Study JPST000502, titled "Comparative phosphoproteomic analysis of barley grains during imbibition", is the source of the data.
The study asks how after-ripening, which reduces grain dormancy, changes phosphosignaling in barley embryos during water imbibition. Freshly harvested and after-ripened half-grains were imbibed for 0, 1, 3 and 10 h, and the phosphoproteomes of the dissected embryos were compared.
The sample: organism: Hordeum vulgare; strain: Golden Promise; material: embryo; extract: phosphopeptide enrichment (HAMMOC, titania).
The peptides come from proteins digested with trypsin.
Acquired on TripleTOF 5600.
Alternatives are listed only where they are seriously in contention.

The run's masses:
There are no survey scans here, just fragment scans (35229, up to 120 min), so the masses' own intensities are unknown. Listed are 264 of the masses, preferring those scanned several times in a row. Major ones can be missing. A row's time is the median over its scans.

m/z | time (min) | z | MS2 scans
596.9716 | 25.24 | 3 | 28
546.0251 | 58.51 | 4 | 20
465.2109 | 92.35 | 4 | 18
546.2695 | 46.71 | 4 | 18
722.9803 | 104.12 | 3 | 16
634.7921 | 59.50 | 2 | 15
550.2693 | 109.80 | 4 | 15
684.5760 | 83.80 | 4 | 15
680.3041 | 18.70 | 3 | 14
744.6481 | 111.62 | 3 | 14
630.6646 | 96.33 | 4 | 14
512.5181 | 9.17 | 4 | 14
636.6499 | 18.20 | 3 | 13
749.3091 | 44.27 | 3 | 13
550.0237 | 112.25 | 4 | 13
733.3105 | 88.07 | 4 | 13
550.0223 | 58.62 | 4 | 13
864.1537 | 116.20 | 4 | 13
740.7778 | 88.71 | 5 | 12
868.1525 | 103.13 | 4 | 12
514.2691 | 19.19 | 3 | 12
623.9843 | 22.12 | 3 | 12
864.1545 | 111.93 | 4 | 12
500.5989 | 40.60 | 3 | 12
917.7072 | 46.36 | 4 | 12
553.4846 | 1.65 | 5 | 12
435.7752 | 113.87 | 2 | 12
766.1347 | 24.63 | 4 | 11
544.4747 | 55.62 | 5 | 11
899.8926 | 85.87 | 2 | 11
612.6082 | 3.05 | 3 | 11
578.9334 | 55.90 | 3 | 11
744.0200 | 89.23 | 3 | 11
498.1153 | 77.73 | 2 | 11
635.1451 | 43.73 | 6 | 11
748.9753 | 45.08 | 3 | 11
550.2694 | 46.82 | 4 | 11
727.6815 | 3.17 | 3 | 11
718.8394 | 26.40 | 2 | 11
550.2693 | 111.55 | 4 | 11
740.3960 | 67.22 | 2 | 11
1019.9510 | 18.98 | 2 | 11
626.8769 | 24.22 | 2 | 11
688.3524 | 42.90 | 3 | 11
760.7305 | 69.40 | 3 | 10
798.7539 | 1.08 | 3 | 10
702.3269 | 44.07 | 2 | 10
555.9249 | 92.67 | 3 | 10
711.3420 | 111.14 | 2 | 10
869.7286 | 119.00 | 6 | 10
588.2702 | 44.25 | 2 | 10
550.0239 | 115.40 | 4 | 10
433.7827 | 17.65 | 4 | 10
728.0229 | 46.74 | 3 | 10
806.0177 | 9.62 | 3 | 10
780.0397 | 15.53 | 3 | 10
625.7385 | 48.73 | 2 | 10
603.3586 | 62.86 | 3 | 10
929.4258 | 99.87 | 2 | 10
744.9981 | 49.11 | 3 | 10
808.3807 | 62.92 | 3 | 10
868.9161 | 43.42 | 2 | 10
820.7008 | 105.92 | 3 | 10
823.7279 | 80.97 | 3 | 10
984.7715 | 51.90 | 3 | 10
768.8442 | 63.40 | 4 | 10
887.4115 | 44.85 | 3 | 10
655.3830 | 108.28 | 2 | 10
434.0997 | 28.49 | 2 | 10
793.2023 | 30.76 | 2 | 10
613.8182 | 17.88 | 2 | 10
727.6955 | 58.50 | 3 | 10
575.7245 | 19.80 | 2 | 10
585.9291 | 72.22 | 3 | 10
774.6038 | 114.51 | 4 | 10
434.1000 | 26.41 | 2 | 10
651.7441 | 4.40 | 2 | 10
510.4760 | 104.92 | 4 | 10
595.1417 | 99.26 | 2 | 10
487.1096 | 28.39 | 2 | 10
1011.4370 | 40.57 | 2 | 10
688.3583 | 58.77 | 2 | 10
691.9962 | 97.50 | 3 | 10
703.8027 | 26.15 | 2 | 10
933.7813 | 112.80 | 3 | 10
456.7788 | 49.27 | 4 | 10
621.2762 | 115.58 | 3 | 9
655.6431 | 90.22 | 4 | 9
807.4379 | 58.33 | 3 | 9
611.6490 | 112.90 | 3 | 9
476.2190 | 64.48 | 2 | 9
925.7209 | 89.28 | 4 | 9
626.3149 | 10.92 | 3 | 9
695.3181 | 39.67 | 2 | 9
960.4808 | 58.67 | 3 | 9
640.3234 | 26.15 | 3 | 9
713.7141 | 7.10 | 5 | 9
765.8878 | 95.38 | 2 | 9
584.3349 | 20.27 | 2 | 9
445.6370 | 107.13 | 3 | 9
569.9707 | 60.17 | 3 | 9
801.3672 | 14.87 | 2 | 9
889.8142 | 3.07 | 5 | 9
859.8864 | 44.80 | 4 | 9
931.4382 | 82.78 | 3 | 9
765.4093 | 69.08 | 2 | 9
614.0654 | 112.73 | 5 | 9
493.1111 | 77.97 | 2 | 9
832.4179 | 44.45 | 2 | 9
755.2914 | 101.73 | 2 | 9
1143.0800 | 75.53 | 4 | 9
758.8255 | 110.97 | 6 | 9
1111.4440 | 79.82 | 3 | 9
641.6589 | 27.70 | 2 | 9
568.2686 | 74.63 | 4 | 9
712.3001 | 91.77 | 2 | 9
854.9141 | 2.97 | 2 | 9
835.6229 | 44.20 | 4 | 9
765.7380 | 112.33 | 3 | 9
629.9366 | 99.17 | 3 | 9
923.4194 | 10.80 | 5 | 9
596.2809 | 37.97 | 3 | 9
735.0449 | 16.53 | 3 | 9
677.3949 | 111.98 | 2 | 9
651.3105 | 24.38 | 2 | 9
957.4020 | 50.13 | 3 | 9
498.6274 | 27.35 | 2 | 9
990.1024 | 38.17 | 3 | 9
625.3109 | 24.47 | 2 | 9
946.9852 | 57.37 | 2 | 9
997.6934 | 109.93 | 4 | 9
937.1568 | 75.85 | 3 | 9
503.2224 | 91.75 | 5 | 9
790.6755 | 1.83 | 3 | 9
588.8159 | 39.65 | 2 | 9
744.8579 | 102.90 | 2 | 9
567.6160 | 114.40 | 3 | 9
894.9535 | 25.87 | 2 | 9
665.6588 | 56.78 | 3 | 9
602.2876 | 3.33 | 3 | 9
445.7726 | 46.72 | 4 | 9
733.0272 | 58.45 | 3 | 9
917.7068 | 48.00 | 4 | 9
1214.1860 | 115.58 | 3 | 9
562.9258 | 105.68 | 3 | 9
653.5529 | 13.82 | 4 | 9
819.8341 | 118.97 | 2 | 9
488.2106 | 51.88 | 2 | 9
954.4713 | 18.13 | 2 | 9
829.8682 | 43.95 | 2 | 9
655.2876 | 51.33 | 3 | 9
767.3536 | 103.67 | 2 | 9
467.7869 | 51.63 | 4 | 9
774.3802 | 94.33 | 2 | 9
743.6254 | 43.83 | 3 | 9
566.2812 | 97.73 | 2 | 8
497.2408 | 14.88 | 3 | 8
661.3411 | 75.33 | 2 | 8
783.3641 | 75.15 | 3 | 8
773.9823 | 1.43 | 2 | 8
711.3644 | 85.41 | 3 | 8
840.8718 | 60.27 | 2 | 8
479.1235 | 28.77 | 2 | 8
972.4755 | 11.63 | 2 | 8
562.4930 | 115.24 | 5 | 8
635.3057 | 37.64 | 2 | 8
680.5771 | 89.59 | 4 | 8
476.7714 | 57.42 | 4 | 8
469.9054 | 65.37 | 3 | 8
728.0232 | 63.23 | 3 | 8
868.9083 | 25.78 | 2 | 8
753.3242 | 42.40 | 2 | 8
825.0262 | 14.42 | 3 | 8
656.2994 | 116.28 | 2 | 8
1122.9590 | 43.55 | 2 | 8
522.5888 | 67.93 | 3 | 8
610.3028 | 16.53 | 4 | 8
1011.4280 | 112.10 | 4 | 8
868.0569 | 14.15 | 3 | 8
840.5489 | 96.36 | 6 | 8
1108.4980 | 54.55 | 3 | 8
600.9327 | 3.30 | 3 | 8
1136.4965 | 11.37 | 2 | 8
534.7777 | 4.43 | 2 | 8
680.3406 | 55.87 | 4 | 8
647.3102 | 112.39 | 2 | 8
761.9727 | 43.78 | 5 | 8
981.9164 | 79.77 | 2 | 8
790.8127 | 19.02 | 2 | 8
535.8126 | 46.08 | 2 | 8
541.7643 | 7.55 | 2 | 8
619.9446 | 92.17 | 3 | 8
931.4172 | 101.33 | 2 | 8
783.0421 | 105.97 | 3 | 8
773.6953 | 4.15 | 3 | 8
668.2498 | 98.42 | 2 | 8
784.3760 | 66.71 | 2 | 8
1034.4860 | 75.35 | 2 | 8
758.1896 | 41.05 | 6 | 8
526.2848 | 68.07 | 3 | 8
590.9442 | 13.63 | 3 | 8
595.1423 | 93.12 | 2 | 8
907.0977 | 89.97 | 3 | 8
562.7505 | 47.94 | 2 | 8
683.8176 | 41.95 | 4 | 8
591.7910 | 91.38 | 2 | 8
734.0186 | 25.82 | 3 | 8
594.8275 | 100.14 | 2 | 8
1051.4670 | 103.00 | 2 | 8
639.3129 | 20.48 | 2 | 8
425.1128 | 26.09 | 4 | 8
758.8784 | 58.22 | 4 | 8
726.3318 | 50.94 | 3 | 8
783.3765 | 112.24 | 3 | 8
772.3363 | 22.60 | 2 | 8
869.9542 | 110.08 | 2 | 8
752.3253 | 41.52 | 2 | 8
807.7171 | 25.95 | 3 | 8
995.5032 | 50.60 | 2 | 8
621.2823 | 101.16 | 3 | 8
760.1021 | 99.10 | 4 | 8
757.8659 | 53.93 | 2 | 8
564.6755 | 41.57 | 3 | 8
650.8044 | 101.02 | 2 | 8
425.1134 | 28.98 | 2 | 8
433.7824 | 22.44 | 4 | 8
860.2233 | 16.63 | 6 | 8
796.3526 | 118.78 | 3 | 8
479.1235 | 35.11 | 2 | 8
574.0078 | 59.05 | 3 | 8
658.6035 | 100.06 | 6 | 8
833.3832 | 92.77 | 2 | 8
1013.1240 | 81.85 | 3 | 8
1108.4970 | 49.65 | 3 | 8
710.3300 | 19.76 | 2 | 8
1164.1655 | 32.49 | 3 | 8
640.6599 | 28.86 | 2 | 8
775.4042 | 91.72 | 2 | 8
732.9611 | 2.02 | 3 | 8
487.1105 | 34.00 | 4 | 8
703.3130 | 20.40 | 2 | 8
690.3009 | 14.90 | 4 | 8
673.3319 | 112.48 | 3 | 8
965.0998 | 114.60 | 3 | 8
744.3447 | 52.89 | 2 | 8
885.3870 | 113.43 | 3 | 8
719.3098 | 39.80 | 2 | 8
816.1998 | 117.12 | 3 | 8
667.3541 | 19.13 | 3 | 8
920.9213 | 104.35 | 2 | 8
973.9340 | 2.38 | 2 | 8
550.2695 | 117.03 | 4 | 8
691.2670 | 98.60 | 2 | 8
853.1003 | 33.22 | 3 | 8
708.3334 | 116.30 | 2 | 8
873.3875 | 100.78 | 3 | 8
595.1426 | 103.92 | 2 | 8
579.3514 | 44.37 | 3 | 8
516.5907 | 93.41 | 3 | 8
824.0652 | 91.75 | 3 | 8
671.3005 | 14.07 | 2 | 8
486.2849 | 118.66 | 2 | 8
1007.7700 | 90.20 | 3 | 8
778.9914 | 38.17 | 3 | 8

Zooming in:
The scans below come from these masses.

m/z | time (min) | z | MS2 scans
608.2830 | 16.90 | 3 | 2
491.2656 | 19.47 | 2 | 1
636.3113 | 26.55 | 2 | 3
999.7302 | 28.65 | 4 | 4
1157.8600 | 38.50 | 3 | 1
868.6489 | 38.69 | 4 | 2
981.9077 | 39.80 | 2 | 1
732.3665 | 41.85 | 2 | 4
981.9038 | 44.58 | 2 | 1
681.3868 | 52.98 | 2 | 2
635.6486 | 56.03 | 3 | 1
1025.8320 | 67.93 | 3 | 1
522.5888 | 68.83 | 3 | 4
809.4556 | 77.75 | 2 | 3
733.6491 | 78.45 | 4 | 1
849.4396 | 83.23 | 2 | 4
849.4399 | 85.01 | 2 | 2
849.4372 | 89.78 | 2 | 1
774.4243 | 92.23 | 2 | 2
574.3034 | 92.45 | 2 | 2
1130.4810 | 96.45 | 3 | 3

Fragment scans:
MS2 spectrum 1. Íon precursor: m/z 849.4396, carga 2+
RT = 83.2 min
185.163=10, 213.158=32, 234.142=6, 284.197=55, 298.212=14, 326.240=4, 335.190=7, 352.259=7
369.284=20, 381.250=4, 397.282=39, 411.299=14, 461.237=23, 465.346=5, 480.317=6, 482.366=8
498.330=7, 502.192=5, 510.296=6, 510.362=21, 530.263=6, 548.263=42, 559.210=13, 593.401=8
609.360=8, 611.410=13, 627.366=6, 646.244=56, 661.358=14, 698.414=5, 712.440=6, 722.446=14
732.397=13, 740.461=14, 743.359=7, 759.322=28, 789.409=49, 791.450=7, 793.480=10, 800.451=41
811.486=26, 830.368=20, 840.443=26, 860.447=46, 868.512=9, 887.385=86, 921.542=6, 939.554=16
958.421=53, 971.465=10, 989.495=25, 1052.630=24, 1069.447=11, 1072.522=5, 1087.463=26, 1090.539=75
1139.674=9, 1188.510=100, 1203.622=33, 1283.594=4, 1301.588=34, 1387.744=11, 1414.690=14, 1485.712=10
Fragment matches: 234.142 is y2 +SK, 335.190 is y3 +T, 502.192 is y4 +S[Phospho], 559.210 is y5 +G, 646.244 is y6 +S, 759.322 is y7 +I, 830.368 is y8 +A, 887.385 is y9 +G, 958.421 is y10 +A, 1087.463 is y11 +E, 1188.510 is y12 +T, 1301.588 is y13 +L, 1414.690 is y14 +L, 1485.712 is y15 +A, 743.359 is y15++, 213.158 is b2 +LV, 284.197 is b3 +A, 397.282 is b4 +L, 510.362 is b5 +L, 611.410 is b6 +T, 740.461 is b7 +E, 811.486 is b8 +A, 868.512 is b9 +G, 939.554 is b10 +A, 1052.630 is b11 +I, 1139.674 is b12 +S, 461.237 is y5-H3PO4, 548.263 is y6-H3PO4, 661.358 is y7-H3PO4, 732.397 is y8-H3PO4, 789.409 is y9-H3PO4, 860.447 is y10-H3PO4, 989.495 is y11-H3PO4, 1069.447 is y11-H2O, 1090.539 is y12-H3PO4, 1203.622 is y13-H3PO4, 1283.594 is y13-H2O, 1387.744 is y15-H3PO4, 593.401 is b6-H2O, 722.446 is b7-H2O, 793.480 is b8-H2O, 921.542 is b10-H2O, 185.163 is a2, 369.284 is a4, 482.366 is a5, 800.451 is prec-H3PO4++, 840.443 is prec-H2O++, 298.212 is int(ALL)
Leading candidate: LVALLTEAGAISGS[Phospho]TSK
ID confidence: 0.70
Could also be: LVALLTEAGAISGST[Phospho]SK (0.15); LVALLTEAGAISGSTS[Phospho]K (0.15)

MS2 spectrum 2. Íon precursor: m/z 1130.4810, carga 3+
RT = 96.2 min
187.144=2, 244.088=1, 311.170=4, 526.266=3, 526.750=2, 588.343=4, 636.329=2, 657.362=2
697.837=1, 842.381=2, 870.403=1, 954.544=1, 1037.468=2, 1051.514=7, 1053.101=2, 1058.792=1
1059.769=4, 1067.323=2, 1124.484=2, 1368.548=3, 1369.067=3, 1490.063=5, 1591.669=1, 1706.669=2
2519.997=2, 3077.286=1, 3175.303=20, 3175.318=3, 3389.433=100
Fragment matches: 588.343 is y6, 1051.514 is y10, 526.266 is y10++, 697.837 is y13++ +EDV, 842.381 is y16++ +SSD, 2519.997 is y24, 1368.548 is y26++ +SE, 1490.063 is y28++ +NE, 3175.303 is y30 +PV, 1591.669 is b15, 1706.669 is b16 +D, 657.362 is y7-H3PO4, 3077.286 is y30-H3PO4, 636.329 is b6-H2O, 187.144 is a2, 1124.484 is prec-H2O+++, 3389.433 is prec, 311.170 is int(PVN)
Leading candidate: ITPVNESESSETDSDDSSDEDVPAKS[Phospho]PATATK
ID confidence: 0.85
Could also be: something else (0.15)

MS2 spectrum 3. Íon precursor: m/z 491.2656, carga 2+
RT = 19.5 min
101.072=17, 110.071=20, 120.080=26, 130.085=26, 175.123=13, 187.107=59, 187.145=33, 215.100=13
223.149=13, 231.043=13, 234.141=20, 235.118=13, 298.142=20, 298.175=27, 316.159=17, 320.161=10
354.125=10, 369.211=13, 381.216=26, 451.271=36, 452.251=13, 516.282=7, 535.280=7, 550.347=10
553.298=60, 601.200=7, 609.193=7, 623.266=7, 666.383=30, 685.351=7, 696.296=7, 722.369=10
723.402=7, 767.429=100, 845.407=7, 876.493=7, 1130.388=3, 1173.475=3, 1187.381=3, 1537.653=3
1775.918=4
Fragment matches: 234.141 is y2 +SK, 381.216 is y3 +F, 452.251 is y4 +A, 553.298 is y5 +T, 666.383 is y6 +I, 767.429 is y7 +T, 215.100 is b2 +DV, 130.085 is y1-NH3, 535.280 is y5-H2O, 298.142 is b3-H2O, 187.107 is a2, 320.161 is int(TAF), 120.080 is immonium F
Leading candidate: DVTITAFSK
ID confidence: 0.99
Could also be: none in contention

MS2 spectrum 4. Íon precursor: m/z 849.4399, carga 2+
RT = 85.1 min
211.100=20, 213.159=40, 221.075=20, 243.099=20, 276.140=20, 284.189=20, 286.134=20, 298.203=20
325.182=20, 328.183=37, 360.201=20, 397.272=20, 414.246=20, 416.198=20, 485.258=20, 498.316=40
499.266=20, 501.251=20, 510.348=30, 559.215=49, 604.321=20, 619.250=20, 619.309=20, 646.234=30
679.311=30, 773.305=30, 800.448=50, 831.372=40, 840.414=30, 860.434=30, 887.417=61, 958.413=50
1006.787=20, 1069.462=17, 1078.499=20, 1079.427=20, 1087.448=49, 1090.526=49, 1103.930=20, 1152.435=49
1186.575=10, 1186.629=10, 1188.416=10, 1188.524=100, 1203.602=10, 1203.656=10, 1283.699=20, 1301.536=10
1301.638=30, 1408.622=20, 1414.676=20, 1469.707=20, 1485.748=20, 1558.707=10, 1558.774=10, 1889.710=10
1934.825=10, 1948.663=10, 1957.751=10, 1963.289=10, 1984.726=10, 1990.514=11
Fragment matches: 559.215 is y5, 646.234 is y6 +S, 958.413 is y10, 1087.448 is y11 +E, 1188.524 is y12 +T, 1414.676 is y14 +LL, 1485.748 is y15 +A, 213.159 is b2 +LV, 1283.699 is b14, 860.434 is y10-H3PO4, 1069.462 is y11-H2O, 1090.526 is y12-H3PO4, 1203.602 is y13-H3PO4, 800.448 is prec-H3PO4++
Leading candidate: LVALLTEAGAISGSTS[Phospho]K
ID confidence: 0.65
Could also be: LVALLTEAGAISGST[Phospho]SK (0.15); LVALLTEAGAISGS[Phospho]TSK (0.10)

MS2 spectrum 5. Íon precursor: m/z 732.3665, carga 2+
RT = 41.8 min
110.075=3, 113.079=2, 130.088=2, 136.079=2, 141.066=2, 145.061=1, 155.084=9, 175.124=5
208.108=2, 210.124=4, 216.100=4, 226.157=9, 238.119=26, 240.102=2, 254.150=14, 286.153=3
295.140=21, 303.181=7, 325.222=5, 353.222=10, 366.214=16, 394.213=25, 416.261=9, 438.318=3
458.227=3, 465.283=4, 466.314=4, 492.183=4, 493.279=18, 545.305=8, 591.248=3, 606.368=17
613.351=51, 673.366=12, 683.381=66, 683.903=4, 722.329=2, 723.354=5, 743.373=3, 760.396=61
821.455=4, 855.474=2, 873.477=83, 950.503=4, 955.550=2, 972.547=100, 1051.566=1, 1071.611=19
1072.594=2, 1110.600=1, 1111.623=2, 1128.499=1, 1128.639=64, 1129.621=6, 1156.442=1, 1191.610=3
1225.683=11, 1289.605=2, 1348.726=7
Fragment matches: 303.181 is y2 +QR, 416.261 is y3 +I, 545.305 is y4 +E, 673.366 is y5 +Q, 760.396 is y6 +S, 873.477 is y7 +L, 972.547 is y8 +V, 1071.611 is y9 +V, 1128.639 is y10 +G, 1225.683 is y11 +P, 613.351 is y11++, 492.183 is b5, 591.248 is b6 +V, 1289.605 is b12, 286.153 is y2-NH3, 743.373 is y6-NH3, 855.474 is y7-H2O, 1111.623 is y10-NH3, 141.066 is b2-H3PO4, 238.119 is b3-H3PO4, 295.140 is b4-H3PO4, 394.213 is b5-H3PO4, 493.279 is b6-H3PO4, 606.368 is b7-H3PO4, 821.455 is b9-H3PO4, 950.503 is b10-H3PO4, 683.381 is prec-H3PO4++, 723.354 is prec-H2O++, 254.150 is int(PGV), 458.227 is int(LSQE)
Leading candidate: S[Phospho]APGVVLSQEIQR
ID confidence: 0.99
Could also be: none in contention

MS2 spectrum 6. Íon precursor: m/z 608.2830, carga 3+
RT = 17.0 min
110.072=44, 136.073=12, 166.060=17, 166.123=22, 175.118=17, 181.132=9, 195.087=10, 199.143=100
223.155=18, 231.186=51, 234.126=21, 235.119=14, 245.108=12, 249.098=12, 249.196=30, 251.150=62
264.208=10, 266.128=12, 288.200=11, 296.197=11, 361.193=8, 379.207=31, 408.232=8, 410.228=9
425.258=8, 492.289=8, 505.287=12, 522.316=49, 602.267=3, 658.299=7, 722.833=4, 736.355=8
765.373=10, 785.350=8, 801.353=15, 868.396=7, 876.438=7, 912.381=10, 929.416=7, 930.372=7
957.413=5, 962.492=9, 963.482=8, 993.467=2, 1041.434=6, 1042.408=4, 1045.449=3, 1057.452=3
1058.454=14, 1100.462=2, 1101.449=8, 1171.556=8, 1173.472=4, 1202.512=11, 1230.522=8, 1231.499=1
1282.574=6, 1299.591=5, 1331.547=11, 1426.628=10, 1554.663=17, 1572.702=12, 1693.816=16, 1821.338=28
Fragment matches: 175.118 is y1 +R, 288.200 is y2 +L, 425.258 is y3 +H, 522.316 is y4 +P, 1058.454 is y6 +QC[Glutathione], 1173.472 is y7 +D, 1230.522 is y8 +G, 1331.547 is y9 +T, 722.833 is y10++ +I, 1572.702 is y11 +Q, 251.150 is b2 +LH, 379.207 is b3 +Q, 492.289 is b4 +I, 408.232 is y3-NH3, 505.287 is y4-NH3, 1041.434 is y6-NH3, 1426.628 is y10-H2O, 1554.663 is y11-H2O, 361.193 is b3-H2O, 876.438 is b8-NH3, 223.155 is a2, 602.267 is prec-H2O+++, 235.119 is int(PH), 110.072 is immonium H
Leading candidate: LHQITGDQC[Glutathione]PHLR
ID confidence: 0.90
Could also be: none in contention

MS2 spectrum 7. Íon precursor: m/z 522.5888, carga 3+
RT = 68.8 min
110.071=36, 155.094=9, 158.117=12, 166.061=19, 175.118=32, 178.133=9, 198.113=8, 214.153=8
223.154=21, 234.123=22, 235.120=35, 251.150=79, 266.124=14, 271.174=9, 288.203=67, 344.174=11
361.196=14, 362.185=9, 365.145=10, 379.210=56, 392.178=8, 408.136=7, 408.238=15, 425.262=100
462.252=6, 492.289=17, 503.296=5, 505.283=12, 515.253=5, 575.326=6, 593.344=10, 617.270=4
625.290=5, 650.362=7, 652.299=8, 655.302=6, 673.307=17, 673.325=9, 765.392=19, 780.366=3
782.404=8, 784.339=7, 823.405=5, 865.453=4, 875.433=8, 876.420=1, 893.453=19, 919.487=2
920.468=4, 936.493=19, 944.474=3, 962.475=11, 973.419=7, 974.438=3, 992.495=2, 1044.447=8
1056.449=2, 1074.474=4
Relative to scan 6, this peptide measures about 257.08 Da lighter. Recurring here: that scan's b2, b3, b4, y1, y2 and y3. Moved by the same mass: that scan's y8 to 973.419, y9 to 1074.474.
Fragment matches: 175.118 is y1 +R, 288.203 is y2 +L, 425.262 is y3 +H, 673.307 is y5 +C[Trioxidation]P, 973.419 is y8 +GDQ, 1074.474 is y9 +T, 251.150 is b2 +LH, 379.210 is b3 +Q, 492.289 is b4 +I, 593.344 is b5 +T, 650.362 is b6 +G, 765.392 is b7 +D, 893.453 is b8 +Q, 1044.447 is b9 +C[Trioxidation], 271.174 is y2-NH3, 408.238 is y3-NH3, 505.283 is y4-NH3, 784.339 is y6-NH3, 1056.449 is y9-H2O, 361.196 is b3-H2O, 362.185 is b3-NH3, 575.326 is b5-H2O, 875.433 is b8-H2O, 876.420 is b8-NH3, 223.154 is a2, 865.453 is a8, 235.120 is int(PH), 266.124 is int(HQ), 110.071 is immonium H
Leading candidate: LHQITGDQC[Trioxidation]PHLR
ID confidence: 0.90
Could also be: none in contention

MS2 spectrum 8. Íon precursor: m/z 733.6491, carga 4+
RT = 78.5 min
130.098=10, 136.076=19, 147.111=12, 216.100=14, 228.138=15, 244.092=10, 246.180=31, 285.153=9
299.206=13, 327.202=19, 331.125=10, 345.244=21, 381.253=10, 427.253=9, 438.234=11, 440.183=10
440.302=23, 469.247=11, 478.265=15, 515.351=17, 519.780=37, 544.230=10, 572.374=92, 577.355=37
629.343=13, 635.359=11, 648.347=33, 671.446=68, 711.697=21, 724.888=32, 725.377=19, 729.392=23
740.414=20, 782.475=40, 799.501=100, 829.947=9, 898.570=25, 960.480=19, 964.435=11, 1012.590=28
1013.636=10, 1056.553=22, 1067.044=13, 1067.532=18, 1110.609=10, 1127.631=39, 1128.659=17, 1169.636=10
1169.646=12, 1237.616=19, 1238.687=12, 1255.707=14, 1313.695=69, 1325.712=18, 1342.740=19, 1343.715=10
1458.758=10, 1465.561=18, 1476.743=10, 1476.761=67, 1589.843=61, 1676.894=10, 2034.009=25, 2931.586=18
Fragment matches: 147.111 is y1 +K, 246.180 is y2 +V, 345.244 is y3 +V, 515.351 is y5 +GL, 572.374 is y6 +G, 671.446 is y7 +V, 799.501 is y8 +Q, 898.570 is y9 +V, 1127.631 is y11 +DN, 1255.707 is y12 +Q, 1342.740 is y13 +S, 440.302 is b4, 577.355 is b5 +H, 740.414 is b6 +Y, 478.265 is b9++ +GTG, 1056.553 is b10 +T, 1169.646 is b11 +I, 1313.695 is b13 +SG, 1476.761 is b14 +Y, 1589.843 is b15 +I, 1676.894 is b16 +S, 960.480 is b18++ +QD, 2034.009 is b19 +N, 1067.044 is b20++ +V, 711.697 is b20+++, 1237.616 is b24++, 1343.715 is b26++ +LV, 782.475 is y8-NH3, 1110.609 is y11-NH3, 1325.712 is y13-NH3, 469.247 is b9-H2O++, 519.780 is b10-H2O++, 1238.687 is b12-H2O, 648.347 is b13-H2O++, 1458.758 is b14-H2O, 829.947 is b16-H2O++, 729.392 is prec-NH3++++, 244.092 is int(QD), 327.202 is int(VQV), 331.125 is int(SQD), 136.076 is immonium Y
Leading candidate: RVALHYGTGTISGYISQDNVQVGGLVVK
ID confidence: 0.99
Could also be: none in contention

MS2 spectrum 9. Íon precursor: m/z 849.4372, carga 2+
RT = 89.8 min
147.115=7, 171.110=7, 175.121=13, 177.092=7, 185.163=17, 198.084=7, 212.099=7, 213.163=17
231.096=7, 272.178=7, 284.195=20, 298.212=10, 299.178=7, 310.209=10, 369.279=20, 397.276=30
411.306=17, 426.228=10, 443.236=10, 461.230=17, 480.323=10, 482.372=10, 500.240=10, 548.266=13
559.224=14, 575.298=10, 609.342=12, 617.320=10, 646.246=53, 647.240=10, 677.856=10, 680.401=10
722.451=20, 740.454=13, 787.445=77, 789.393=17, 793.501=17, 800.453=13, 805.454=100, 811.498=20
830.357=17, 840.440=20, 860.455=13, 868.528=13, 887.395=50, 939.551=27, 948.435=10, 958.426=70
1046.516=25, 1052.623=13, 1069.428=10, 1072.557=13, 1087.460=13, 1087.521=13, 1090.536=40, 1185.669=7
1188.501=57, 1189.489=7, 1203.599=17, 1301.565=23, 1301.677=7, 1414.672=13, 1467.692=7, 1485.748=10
Fragment matches: 147.115 is y1 +K, 646.246 is y6, 830.357 is y8 +AI, 887.395 is y9 +G, 958.426 is y10 +A, 1087.460 is y11 +E, 1188.501 is y12 +T, 1414.672 is y14 +LL, 1485.748 is y15 +A, 213.163 is b2 +LV, 284.195 is b3 +A, 397.276 is b4 +L, 740.454 is b7 +LTE, 811.498 is b8 +A, 868.528 is b9 +G, 939.551 is b10 +A, 1052.623 is b11 +I, 461.230 is y5-H3PO4, 548.266 is y6-H3PO4, 860.455 is y10-H3PO4, 1090.536 is y12-H3PO4, 1203.599 is y13-H3PO4, 1467.692 is y15-H2O, 722.451 is b7-H2O, 185.163 is a2, 800.453 is prec-H3PO4++, 840.440 is prec-H2O++, 231.096 is int(TE), 298.212 is int(ALL)
Leading candidate: LVALLTEAGAISGSTS[Phospho]K
ID confidence: 0.65
Could also be: LVALLTEAGAISGS[Phospho]TSK (0.20); LVALLTEAGAISGST[Phospho]SK (0.15)

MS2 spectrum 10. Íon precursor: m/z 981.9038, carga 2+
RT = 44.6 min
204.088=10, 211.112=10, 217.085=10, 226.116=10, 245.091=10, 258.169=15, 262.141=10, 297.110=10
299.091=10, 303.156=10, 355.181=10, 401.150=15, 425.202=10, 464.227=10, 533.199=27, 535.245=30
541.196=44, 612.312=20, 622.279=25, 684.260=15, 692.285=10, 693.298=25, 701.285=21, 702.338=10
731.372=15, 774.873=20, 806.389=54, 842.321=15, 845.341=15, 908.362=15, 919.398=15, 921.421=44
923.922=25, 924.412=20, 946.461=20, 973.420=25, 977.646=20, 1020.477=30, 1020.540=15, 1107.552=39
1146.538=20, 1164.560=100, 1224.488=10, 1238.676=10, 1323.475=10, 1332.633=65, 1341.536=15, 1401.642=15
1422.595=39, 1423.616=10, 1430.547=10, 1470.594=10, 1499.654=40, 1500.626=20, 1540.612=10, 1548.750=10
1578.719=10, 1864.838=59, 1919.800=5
Fragment matches: 535.245 is y5, 622.279 is y6 +S, 806.389 is y8 +LA, 921.421 is y9 +D, 1020.477 is y10 +V, 1164.560 is y12 +GS, 1332.633 is y14 +PA, 1499.654 is y15 +S[Phospho], 924.412 is y18++ +NSF, 1341.536 is b13, 1146.538 is y12-H2O, 1548.750 is y16-H3PO4, 774.873 is y16-H3PO4++, 533.199 is b5-H3PO4, 701.285 is b7-H3PO4, 845.341 is b9-H3PO4, 1401.642 is b15-H3PO4, 226.116 is int(PAG)
Leading candidate: DNSFS[Phospho]PAGSVDLASASDSR
ID confidence: 0.95
Could also be: none in contention

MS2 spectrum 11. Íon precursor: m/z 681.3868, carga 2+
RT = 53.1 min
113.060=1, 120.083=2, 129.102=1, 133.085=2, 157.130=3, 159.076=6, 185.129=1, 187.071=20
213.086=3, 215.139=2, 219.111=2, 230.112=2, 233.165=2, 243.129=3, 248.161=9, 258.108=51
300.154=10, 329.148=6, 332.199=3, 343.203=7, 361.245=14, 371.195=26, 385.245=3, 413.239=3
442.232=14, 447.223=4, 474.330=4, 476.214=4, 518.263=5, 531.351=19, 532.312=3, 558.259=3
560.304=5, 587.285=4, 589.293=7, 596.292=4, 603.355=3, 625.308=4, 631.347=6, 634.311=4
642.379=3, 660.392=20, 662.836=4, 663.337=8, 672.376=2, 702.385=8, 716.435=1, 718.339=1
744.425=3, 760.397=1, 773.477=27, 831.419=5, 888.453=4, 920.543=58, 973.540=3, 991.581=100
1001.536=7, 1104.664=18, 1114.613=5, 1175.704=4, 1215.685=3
Fragment matches: 248.161 is y2 +TK, 361.245 is y3 +I, 474.330 is y4 +I, 531.351 is y5 +G, 660.392 is y6 +E, 773.477 is y7 +L, 920.543 is y8 +F, 991.581 is y9 +A, 1104.664 is y10 +I, 1175.704 is y11 +A, 187.071 is b2 +DA, 258.108 is b3 +A, 371.195 is b4 +I, 442.232 is b5 +A, 589.293 is b6 +F, 702.385 is b7 +L, 831.419 is b8 +E, 888.453 is b9 +G, 1001.536 is b10 +I, 1114.613 is b11 +I, 1215.685 is b12 +T, 129.102 is y1-H2O, 642.379 is y6-H2O, 159.076 is a2, 230.112 is a3, 973.540 is a10, 672.376 is prec-H2O++, 185.129 is int(AI), 215.139 is int(IT), 219.111 is int(AF), 300.154 is int(LEG), 332.199 is int(IAF), 385.245 is int(GIIT), 413.239 is int(LEGI), 447.223 is int(FLEG), 120.083 is immonium F
Leading candidate: DAAIAFLEGIITK
ID confidence: 0.99
Could also be: none in contention

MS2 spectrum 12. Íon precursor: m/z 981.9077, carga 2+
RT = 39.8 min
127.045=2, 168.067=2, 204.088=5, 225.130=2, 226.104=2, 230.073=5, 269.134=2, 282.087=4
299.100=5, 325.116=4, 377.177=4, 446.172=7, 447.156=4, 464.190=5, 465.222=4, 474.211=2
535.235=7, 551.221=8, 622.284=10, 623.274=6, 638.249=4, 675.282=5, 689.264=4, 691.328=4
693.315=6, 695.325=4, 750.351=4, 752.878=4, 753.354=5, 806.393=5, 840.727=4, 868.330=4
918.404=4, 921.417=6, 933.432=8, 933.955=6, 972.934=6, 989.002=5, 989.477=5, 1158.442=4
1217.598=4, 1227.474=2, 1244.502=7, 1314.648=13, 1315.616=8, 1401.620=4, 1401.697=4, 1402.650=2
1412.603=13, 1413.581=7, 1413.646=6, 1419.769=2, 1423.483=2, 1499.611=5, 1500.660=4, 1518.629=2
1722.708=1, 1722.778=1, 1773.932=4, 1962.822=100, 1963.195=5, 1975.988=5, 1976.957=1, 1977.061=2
Same precursor as scan 10, but 5 min earlier. A modification may sit on another residue here, which would move the fragments between the two sites. Shared peaks include scan 10's y6, y8 and y9.
Fragment matches: 377.177 is y3 +DSR, 622.284 is y6 +SAS, 693.315 is y7 +A, 806.393 is y8 +L, 921.417 is y9 +D, 1244.502 is y12 +GS[Phospho]V, 1412.603 is y14 +PA, 230.073 is b2 +DN, 1499.611 is b15, 1227.474 is y12-NH3, 1217.598 is y13-H3PO4, 1314.648 is y14-H3PO4, 299.100 is b3-H2O, 446.172 is b4-H2O, 447.156 is b4-NH3, 1401.620 is b15-H3PO4
Leading candidate: DNSFSPAGS[Phospho]VDLASASDSR
ID confidence: 0.99
Could also be: none in contention

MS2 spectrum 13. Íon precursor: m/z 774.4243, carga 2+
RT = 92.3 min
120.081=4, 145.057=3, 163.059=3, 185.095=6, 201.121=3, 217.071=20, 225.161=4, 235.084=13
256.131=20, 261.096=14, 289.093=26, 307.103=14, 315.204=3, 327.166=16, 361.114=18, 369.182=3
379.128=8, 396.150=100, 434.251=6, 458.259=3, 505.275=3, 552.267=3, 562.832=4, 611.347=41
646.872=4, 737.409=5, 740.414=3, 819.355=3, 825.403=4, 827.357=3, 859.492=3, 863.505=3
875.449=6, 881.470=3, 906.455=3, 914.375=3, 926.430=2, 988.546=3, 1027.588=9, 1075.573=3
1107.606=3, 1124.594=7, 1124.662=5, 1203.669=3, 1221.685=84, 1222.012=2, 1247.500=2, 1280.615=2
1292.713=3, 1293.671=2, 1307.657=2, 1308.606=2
Fragment matches: 859.492 is y8, 1027.588 is y10 +PA, 1221.685 is y12 +PP, 611.347 is y12++, 1292.713 is y13 +A, 646.872 is y13++, 185.095 is b2 +[Acetyl]-AA, 256.131 is b3 +A, 327.166 is b4 +A, 458.259 is y4-NH3, 1107.606 is y11-NH3, 1203.669 is y12-H2O
Leading candidate: [Acetyl]-AAAAPPPAAALEQLSK
ID confidence: 0.90
Could also be: none in contention

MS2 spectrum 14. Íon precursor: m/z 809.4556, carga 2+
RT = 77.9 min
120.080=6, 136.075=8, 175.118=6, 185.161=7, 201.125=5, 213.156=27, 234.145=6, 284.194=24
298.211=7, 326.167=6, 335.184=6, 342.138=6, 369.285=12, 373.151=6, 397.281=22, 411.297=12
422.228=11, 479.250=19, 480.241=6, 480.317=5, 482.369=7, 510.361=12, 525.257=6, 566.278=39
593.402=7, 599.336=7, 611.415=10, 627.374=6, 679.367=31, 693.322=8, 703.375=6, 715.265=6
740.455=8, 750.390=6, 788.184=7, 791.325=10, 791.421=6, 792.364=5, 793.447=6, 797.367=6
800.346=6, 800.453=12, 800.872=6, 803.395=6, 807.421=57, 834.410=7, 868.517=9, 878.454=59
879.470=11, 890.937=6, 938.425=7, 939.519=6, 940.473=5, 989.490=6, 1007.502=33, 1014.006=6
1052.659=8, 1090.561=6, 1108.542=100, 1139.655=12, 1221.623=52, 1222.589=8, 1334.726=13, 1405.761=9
Fragment matches: 234.145 is y2 +SK, 422.228 is y4 +ST, 479.250 is y5 +G, 566.278 is y6 +S, 679.367 is y7 +I, 750.390 is y8 +A, 807.421 is y9 +G, 878.454 is y10 +A, 1007.502 is y11 +E, 1108.542 is y12 +T, 1221.623 is y13 +L, 1334.726 is y14 +L, 1405.761 is y15 +A, 703.375 is y15++, 213.156 is b2 +LV, 284.194 is b3 +A, 397.281 is b4 +L, 510.361 is b5 +L, 611.415 is b6 +T, 740.455 is b7 +E, 868.517 is b9 +AG, 1139.655 is b12 +AIS, 989.490 is y11-H2O, 593.402 is b6-H2O, 369.285 is a4, 482.369 is a5, 800.453 is prec-H2O++, 201.125 is int(IS), 298.211 is int(ALL)
Leading candidate: LVALLTEAGAISGSTSK
ID confidence: 0.99
Could also be: none in contention

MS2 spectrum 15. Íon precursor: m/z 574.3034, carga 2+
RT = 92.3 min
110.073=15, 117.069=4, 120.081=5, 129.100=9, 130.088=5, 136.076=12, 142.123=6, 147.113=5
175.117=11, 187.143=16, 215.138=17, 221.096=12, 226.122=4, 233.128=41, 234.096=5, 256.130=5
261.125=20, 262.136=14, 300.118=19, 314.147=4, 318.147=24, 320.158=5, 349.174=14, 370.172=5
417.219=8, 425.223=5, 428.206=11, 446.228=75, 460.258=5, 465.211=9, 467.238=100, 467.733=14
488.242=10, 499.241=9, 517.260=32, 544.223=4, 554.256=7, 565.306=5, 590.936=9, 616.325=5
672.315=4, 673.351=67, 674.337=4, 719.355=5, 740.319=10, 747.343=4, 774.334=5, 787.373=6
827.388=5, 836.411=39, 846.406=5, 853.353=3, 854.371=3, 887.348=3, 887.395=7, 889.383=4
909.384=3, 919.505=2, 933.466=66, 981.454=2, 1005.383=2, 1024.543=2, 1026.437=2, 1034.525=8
Fragment matches: 147.113 is y1 +K, 262.136 is y2 +D, 349.174 is y3 +S, 446.228 is y4 +P, 517.260 is y5 +A, 616.325 is y6 +V, 673.351 is y7 +G, 836.411 is y8 +Y, 933.466 is y9 +P, 467.238 is y9++, 1034.525 is y10 +T, 215.138 is b2 +IT, 130.088 is y1-NH3, 428.206 is y4-H2O, 187.143 is a2, 565.306 is prec-H2O++, 233.128 is int(PY-CO), 256.130 is int(APS), 261.125 is int(PY), 300.118 is int(PSD), 318.147 is int(PYG), 320.158 is int(YGV), 136.076 is immonium Y
Leading candidate: ITPYGVAPSDK
ID confidence: 0.99
Could also be: none in contention

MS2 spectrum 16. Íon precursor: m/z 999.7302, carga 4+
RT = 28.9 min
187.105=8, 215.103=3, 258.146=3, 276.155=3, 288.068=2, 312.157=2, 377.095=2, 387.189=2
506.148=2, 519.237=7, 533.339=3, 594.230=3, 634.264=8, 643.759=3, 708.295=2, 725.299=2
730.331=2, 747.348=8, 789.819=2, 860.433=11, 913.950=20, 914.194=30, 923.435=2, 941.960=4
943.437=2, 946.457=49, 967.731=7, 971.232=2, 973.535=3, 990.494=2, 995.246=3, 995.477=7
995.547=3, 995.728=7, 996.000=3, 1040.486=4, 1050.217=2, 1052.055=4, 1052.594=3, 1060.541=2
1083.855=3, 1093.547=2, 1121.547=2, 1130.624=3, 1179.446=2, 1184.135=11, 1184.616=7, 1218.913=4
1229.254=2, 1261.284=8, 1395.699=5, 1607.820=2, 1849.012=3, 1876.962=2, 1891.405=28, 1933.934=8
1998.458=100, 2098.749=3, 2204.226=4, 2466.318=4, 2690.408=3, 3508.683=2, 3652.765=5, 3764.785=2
Fragment matches: 276.155 is y2 +EK, 519.237 is y4 +NE, 634.264 is y5 +D, 747.348 is y6 +I, 860.433 is y7 +L, 973.535 is y8 +I, 1060.541 is y9 +S, 1395.699 is y12 +ATY, 1876.962 is y16, 995.547 is y17++ +I, 1052.055 is y18++ +L, 1184.135 is y20++ +YT, 2466.318 is y21 +V, 2690.408 is y23 +SH, 1891.405 is y30++, 1261.284 is y30+++, 215.103 is b2 +DV, 312.157 is b3 +P, 1083.855 is b26+++, 1121.547 is b27+++ +I, 258.146 is y2-H2O, 387.189 is y3-H2O, 730.331 is y6-NH3, 3764.785 is y30-NH3, 187.105 is a2, 995.477 is prec-NH3++++, 1998.458 is prec++, 995.728 is prec-NH3++++ iso1
Leading candidate: DVPC[Glutathione]ETDQLSHVYTLIIRPDATYSILIDNEEK
ID confidence: 0.80
Could also be: something else (0.20)

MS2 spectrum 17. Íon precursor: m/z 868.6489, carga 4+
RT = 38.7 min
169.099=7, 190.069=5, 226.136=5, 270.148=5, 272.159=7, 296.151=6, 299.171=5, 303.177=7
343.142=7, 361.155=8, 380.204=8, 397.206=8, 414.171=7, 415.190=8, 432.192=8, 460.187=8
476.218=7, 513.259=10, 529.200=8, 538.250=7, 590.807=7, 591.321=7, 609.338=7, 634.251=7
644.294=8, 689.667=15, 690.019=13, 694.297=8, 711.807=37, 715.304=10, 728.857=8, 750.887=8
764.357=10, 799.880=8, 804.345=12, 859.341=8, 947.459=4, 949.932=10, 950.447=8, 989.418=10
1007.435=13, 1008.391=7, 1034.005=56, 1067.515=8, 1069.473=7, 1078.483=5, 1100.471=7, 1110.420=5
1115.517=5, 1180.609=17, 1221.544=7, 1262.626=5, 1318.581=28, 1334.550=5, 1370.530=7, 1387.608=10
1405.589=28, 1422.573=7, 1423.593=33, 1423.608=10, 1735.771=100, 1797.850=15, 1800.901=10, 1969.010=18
Fragment matches: 538.250 is y8++, 728.857 is y12++, 764.357 is y13++ +A, 799.880 is y14++ +A, 1797.850 is y17 +GAA, 1034.005 is y20++ +PAT, 689.667 is y20+++, 361.155 is b3 +SSW, 432.192 is b4 +A, 634.251 is b6 +DS, 804.345 is b8 +VA, 989.418 is b10 +NA, 1334.550 is b13 +EES, 1405.589 is b14 +A, 750.887 is y14-H3PO4++, 1800.901 is y18-H3PO4, 1969.010 is y20-H3PO4, 343.142 is b3-H2O, 414.171 is b4-H2O, 529.200 is b5-H2O, 715.304 is b7-H2O, 1100.471 is b11-H2O, 270.148 is int(PAT), 460.187 is int(SWAD)
Leading candidate: SSWADSVANAEESAPATGAAAAPVANHQNS[Phospho]RPTR
ID confidence: 0.50
Could also be: SSWADSVANAEESAPATGAAAAPVANHQNSRPT[Phospho]R (0.35)

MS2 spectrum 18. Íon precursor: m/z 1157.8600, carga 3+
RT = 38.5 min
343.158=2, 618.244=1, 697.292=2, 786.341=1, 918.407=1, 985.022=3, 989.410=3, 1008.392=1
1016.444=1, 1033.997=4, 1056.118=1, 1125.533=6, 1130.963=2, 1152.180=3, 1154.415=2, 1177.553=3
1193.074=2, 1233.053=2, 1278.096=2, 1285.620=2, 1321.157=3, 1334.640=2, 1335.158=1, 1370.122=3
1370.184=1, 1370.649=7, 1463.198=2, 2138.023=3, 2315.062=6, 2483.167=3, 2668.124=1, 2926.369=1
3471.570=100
Fragment matches: 1033.997 is y20++, 2138.023 is y21 +A, 1177.553 is y23++ +ES, 2483.167 is y24 +E, 1334.640 is y26++ +NA, 1370.122 is y27++ +A, 1463.198 is y29++ +SV, 918.407 is b9, 985.022 is y20-H3PO4++, 1193.074 is y24-H3PO4++, 1233.053 is y24-H2O++, 1285.620 is y26-H3PO4++, 1321.157 is y27-H3PO4++, 786.341 is b8-H2O, 1152.180 is prec-NH3+++, 3471.570 is prec
Leading candidate: SSWADSVANAEESAPATGAAAAPVANHQNS[Phospho]RPTR
ID confidence: 0.35
Could also be: SSWADSVANAEESAPATGAAAAPVANHQNSRPT[Phospho]R (0.15); SSWADSVANAEESAPAT[Phospho]GAAAAPVANHQNSRPTR (0.10); something else (0.40)

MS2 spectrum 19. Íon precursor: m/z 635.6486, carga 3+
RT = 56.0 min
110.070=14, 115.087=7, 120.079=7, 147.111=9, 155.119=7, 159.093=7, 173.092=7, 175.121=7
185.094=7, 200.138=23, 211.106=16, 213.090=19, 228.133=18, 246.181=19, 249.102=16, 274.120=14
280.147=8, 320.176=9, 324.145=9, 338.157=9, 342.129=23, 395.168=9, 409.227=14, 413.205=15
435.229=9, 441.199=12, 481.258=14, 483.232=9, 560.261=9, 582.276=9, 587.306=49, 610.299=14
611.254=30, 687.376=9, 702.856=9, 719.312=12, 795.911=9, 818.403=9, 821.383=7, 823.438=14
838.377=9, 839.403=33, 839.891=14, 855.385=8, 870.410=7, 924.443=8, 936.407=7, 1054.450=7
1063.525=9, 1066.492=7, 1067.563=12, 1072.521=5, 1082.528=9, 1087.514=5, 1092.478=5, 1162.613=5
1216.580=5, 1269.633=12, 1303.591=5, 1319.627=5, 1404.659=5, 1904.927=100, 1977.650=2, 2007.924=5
Fragment matches: 147.111 is y1 +K, 246.181 is y2 +V, 587.306 is y5 +PDE, 823.438 is y7 +HV, 1067.563 is y9 +PF, 702.856 is y12++ +AHE, 839.403 is y14++ +SW, 228.133 is b2 +NL, 838.377 is b7, 211.106 is b2-NH3, 483.232 is b4-H2O, 821.383 is b14-H2O++, 200.138 is a2, 1904.927 is prec, 342.129 is int(PDE), 441.199 is int(VPDE), 481.258 is int(PFHV), 110.070 is immonium H, 120.079 is immonium F, 159.093 is immonium W
Leading candidate: NLSWAHEPFHVPDEVK
ID confidence: 0.90
Could also be: none in contention

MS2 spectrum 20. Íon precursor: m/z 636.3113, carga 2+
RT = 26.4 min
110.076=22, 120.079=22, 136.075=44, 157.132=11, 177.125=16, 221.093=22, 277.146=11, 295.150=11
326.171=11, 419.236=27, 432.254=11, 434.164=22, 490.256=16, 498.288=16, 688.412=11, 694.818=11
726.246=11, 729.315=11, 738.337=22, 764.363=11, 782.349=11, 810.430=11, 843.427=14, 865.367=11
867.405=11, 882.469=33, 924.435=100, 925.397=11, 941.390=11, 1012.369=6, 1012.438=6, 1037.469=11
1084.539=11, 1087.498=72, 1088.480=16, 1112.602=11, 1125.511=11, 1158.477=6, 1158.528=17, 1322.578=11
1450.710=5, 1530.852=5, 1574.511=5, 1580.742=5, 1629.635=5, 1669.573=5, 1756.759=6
Fragment matches: 867.405 is y7, 924.435 is y8 +G, 1087.498 is y9 +Y, 1158.528 is y10 +A, 865.367 is b8, 1012.438 is b9 +F, 1125.511 is b10 +I, 157.132 is a2, 120.079 is immonium F, 136.075 is immonium Y
Leading candidate: LAYGEDSEFIK
ID confidence: 0.99
Could also be: none in contention

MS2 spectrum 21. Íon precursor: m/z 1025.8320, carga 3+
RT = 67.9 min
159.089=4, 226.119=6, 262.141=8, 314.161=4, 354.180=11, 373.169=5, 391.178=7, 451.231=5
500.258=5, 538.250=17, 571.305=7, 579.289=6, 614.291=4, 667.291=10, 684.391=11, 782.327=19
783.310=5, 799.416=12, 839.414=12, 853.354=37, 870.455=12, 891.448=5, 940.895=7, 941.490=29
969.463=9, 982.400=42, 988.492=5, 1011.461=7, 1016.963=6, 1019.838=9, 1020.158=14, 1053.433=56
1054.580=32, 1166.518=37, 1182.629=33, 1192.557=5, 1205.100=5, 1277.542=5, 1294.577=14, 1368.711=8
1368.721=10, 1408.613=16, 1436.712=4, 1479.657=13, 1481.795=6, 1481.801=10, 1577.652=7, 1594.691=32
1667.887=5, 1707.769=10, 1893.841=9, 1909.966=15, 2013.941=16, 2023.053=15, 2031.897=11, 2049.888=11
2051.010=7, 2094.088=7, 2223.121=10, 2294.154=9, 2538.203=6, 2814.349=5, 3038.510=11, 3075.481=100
Fragment matches: 262.141 is y2 +DK, 391.178 is y3 +E, 538.250 is y4 +F, 667.291 is y5 +E, 782.327 is y6 +D, 853.354 is y7 +A, 982.400 is y8 +E, 1053.433 is y9 +A, 1166.518 is y10 +L, 1294.577 is y11 +Q, 1408.613 is y12 +N, 1479.657 is y13 +A, 1594.691 is y14 +D, 1707.769 is y15 +L, 1893.841 is y16 +W, 1011.461 is y17++ +Q, 571.305 is b5, 684.391 is b6 +I, 799.416 is b7 +D, 870.455 is b8 +A, 941.490 is b9 +A, 1054.580 is b10 +I, 1182.629 is b11 +Q, 1368.711 is b12 +W, 1481.801 is b13 +L, 1667.887 is b15 +DA, 891.448 is b16++ +N, 1909.966 is b17 +Q, 2023.053 is b18 +L, 2094.088 is b19 +A, 2223.121 is b20 +E, 2294.154 is b21 +A, 1205.100 is b22++ +D, 2538.203 is b23 +E, 2814.349 is b25 +FE, 373.169 is y3-H2O, 1277.542 is y11-NH3, 1577.652 is y14-NH3, 1019.838 is prec-H2O+++, 1020.158 is prec-NH3+++, 3075.481 is prec
Leading candidate: KIEEAIDAAIQWLDANQLAEADEFEDK
ID confidence: 0.99
Could also be: none in contention

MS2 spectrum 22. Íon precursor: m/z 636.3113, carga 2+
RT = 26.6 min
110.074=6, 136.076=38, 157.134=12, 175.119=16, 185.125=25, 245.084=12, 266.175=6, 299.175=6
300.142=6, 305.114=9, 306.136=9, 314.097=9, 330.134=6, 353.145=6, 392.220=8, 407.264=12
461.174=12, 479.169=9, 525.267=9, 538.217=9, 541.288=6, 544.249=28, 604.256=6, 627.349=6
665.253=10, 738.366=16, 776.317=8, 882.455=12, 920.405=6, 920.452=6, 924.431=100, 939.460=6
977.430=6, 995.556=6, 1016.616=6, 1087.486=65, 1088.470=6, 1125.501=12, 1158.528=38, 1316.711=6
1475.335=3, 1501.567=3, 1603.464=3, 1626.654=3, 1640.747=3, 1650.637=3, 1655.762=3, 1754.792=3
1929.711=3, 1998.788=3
The same precursor as scan 20 and at about the same time. Shared peaks include scan 20's b10, y8, y9 and y10.
Fragment matches: 407.264 is y3 +FIK, 738.366 is y6 +DSE, 924.431 is y8 +GE, 1087.486 is y9 +Y, 544.249 is y9++, 1158.528 is y10 +A, 185.125 is b2 +LA, 1125.501 is b10, 157.134 is a2, 136.076 is immonium Y
Leading candidate: LAYGEDSEFIK
ID confidence: 0.99
Could also be: none in contention

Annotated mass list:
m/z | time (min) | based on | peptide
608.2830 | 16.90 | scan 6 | LHQITGDQC[Glutathione]PHLR
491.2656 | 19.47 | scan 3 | DVTITAFSK
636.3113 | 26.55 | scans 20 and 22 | LAYGEDSEFIK
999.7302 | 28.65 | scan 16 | DVPC[Glutathione]ETDQLSHVYTLIIRPDATYSILIDNEEK (uncertain)
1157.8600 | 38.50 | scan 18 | SSWADSVANAEESAPATGAAAAPVANHQNS[Phospho]RPTR (only a guess)
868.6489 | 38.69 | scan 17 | SSWADSVANAEESAPATGAAAAPVANHQNS[Phospho]RPTR (site uncertain)
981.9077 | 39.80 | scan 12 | DNSFSPAGS[Phospho]VDLASASDSR
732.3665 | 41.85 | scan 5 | S[Phospho]APGVVLSQEIQR
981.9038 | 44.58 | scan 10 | DNSFS[Phospho]PAGSVDLASASDSR
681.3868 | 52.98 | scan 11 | DAAIAFLEGIITK
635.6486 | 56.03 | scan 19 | NLSWAHEPFHVPDEVK
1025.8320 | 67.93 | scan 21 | KIEEAIDAAIQWLDANQLAEADEFEDK
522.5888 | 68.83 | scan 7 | LHQITGDQC[Trioxidation]PHLR
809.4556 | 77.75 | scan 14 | LVALLTEAGAISGSTSK
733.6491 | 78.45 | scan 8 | RVALHYGTGTISGYISQDNVQVGGLVVK
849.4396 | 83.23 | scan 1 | LVALLTEAGAISGS[Phospho]TSK (site uncertain)
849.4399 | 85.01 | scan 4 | LVALLTEAGAISGSTS[Phospho]K (site uncertain)
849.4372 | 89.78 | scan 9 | LVALLTEAGAISGSTS[Phospho]K (site uncertain)
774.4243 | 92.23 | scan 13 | [Acetyl]-AAAAPPPAAALEQLSK
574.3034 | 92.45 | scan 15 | ITPYGVAPSDK
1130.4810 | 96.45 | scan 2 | ITPVNESESSETDSDDSSDEDVPAKS[Phospho]PATATK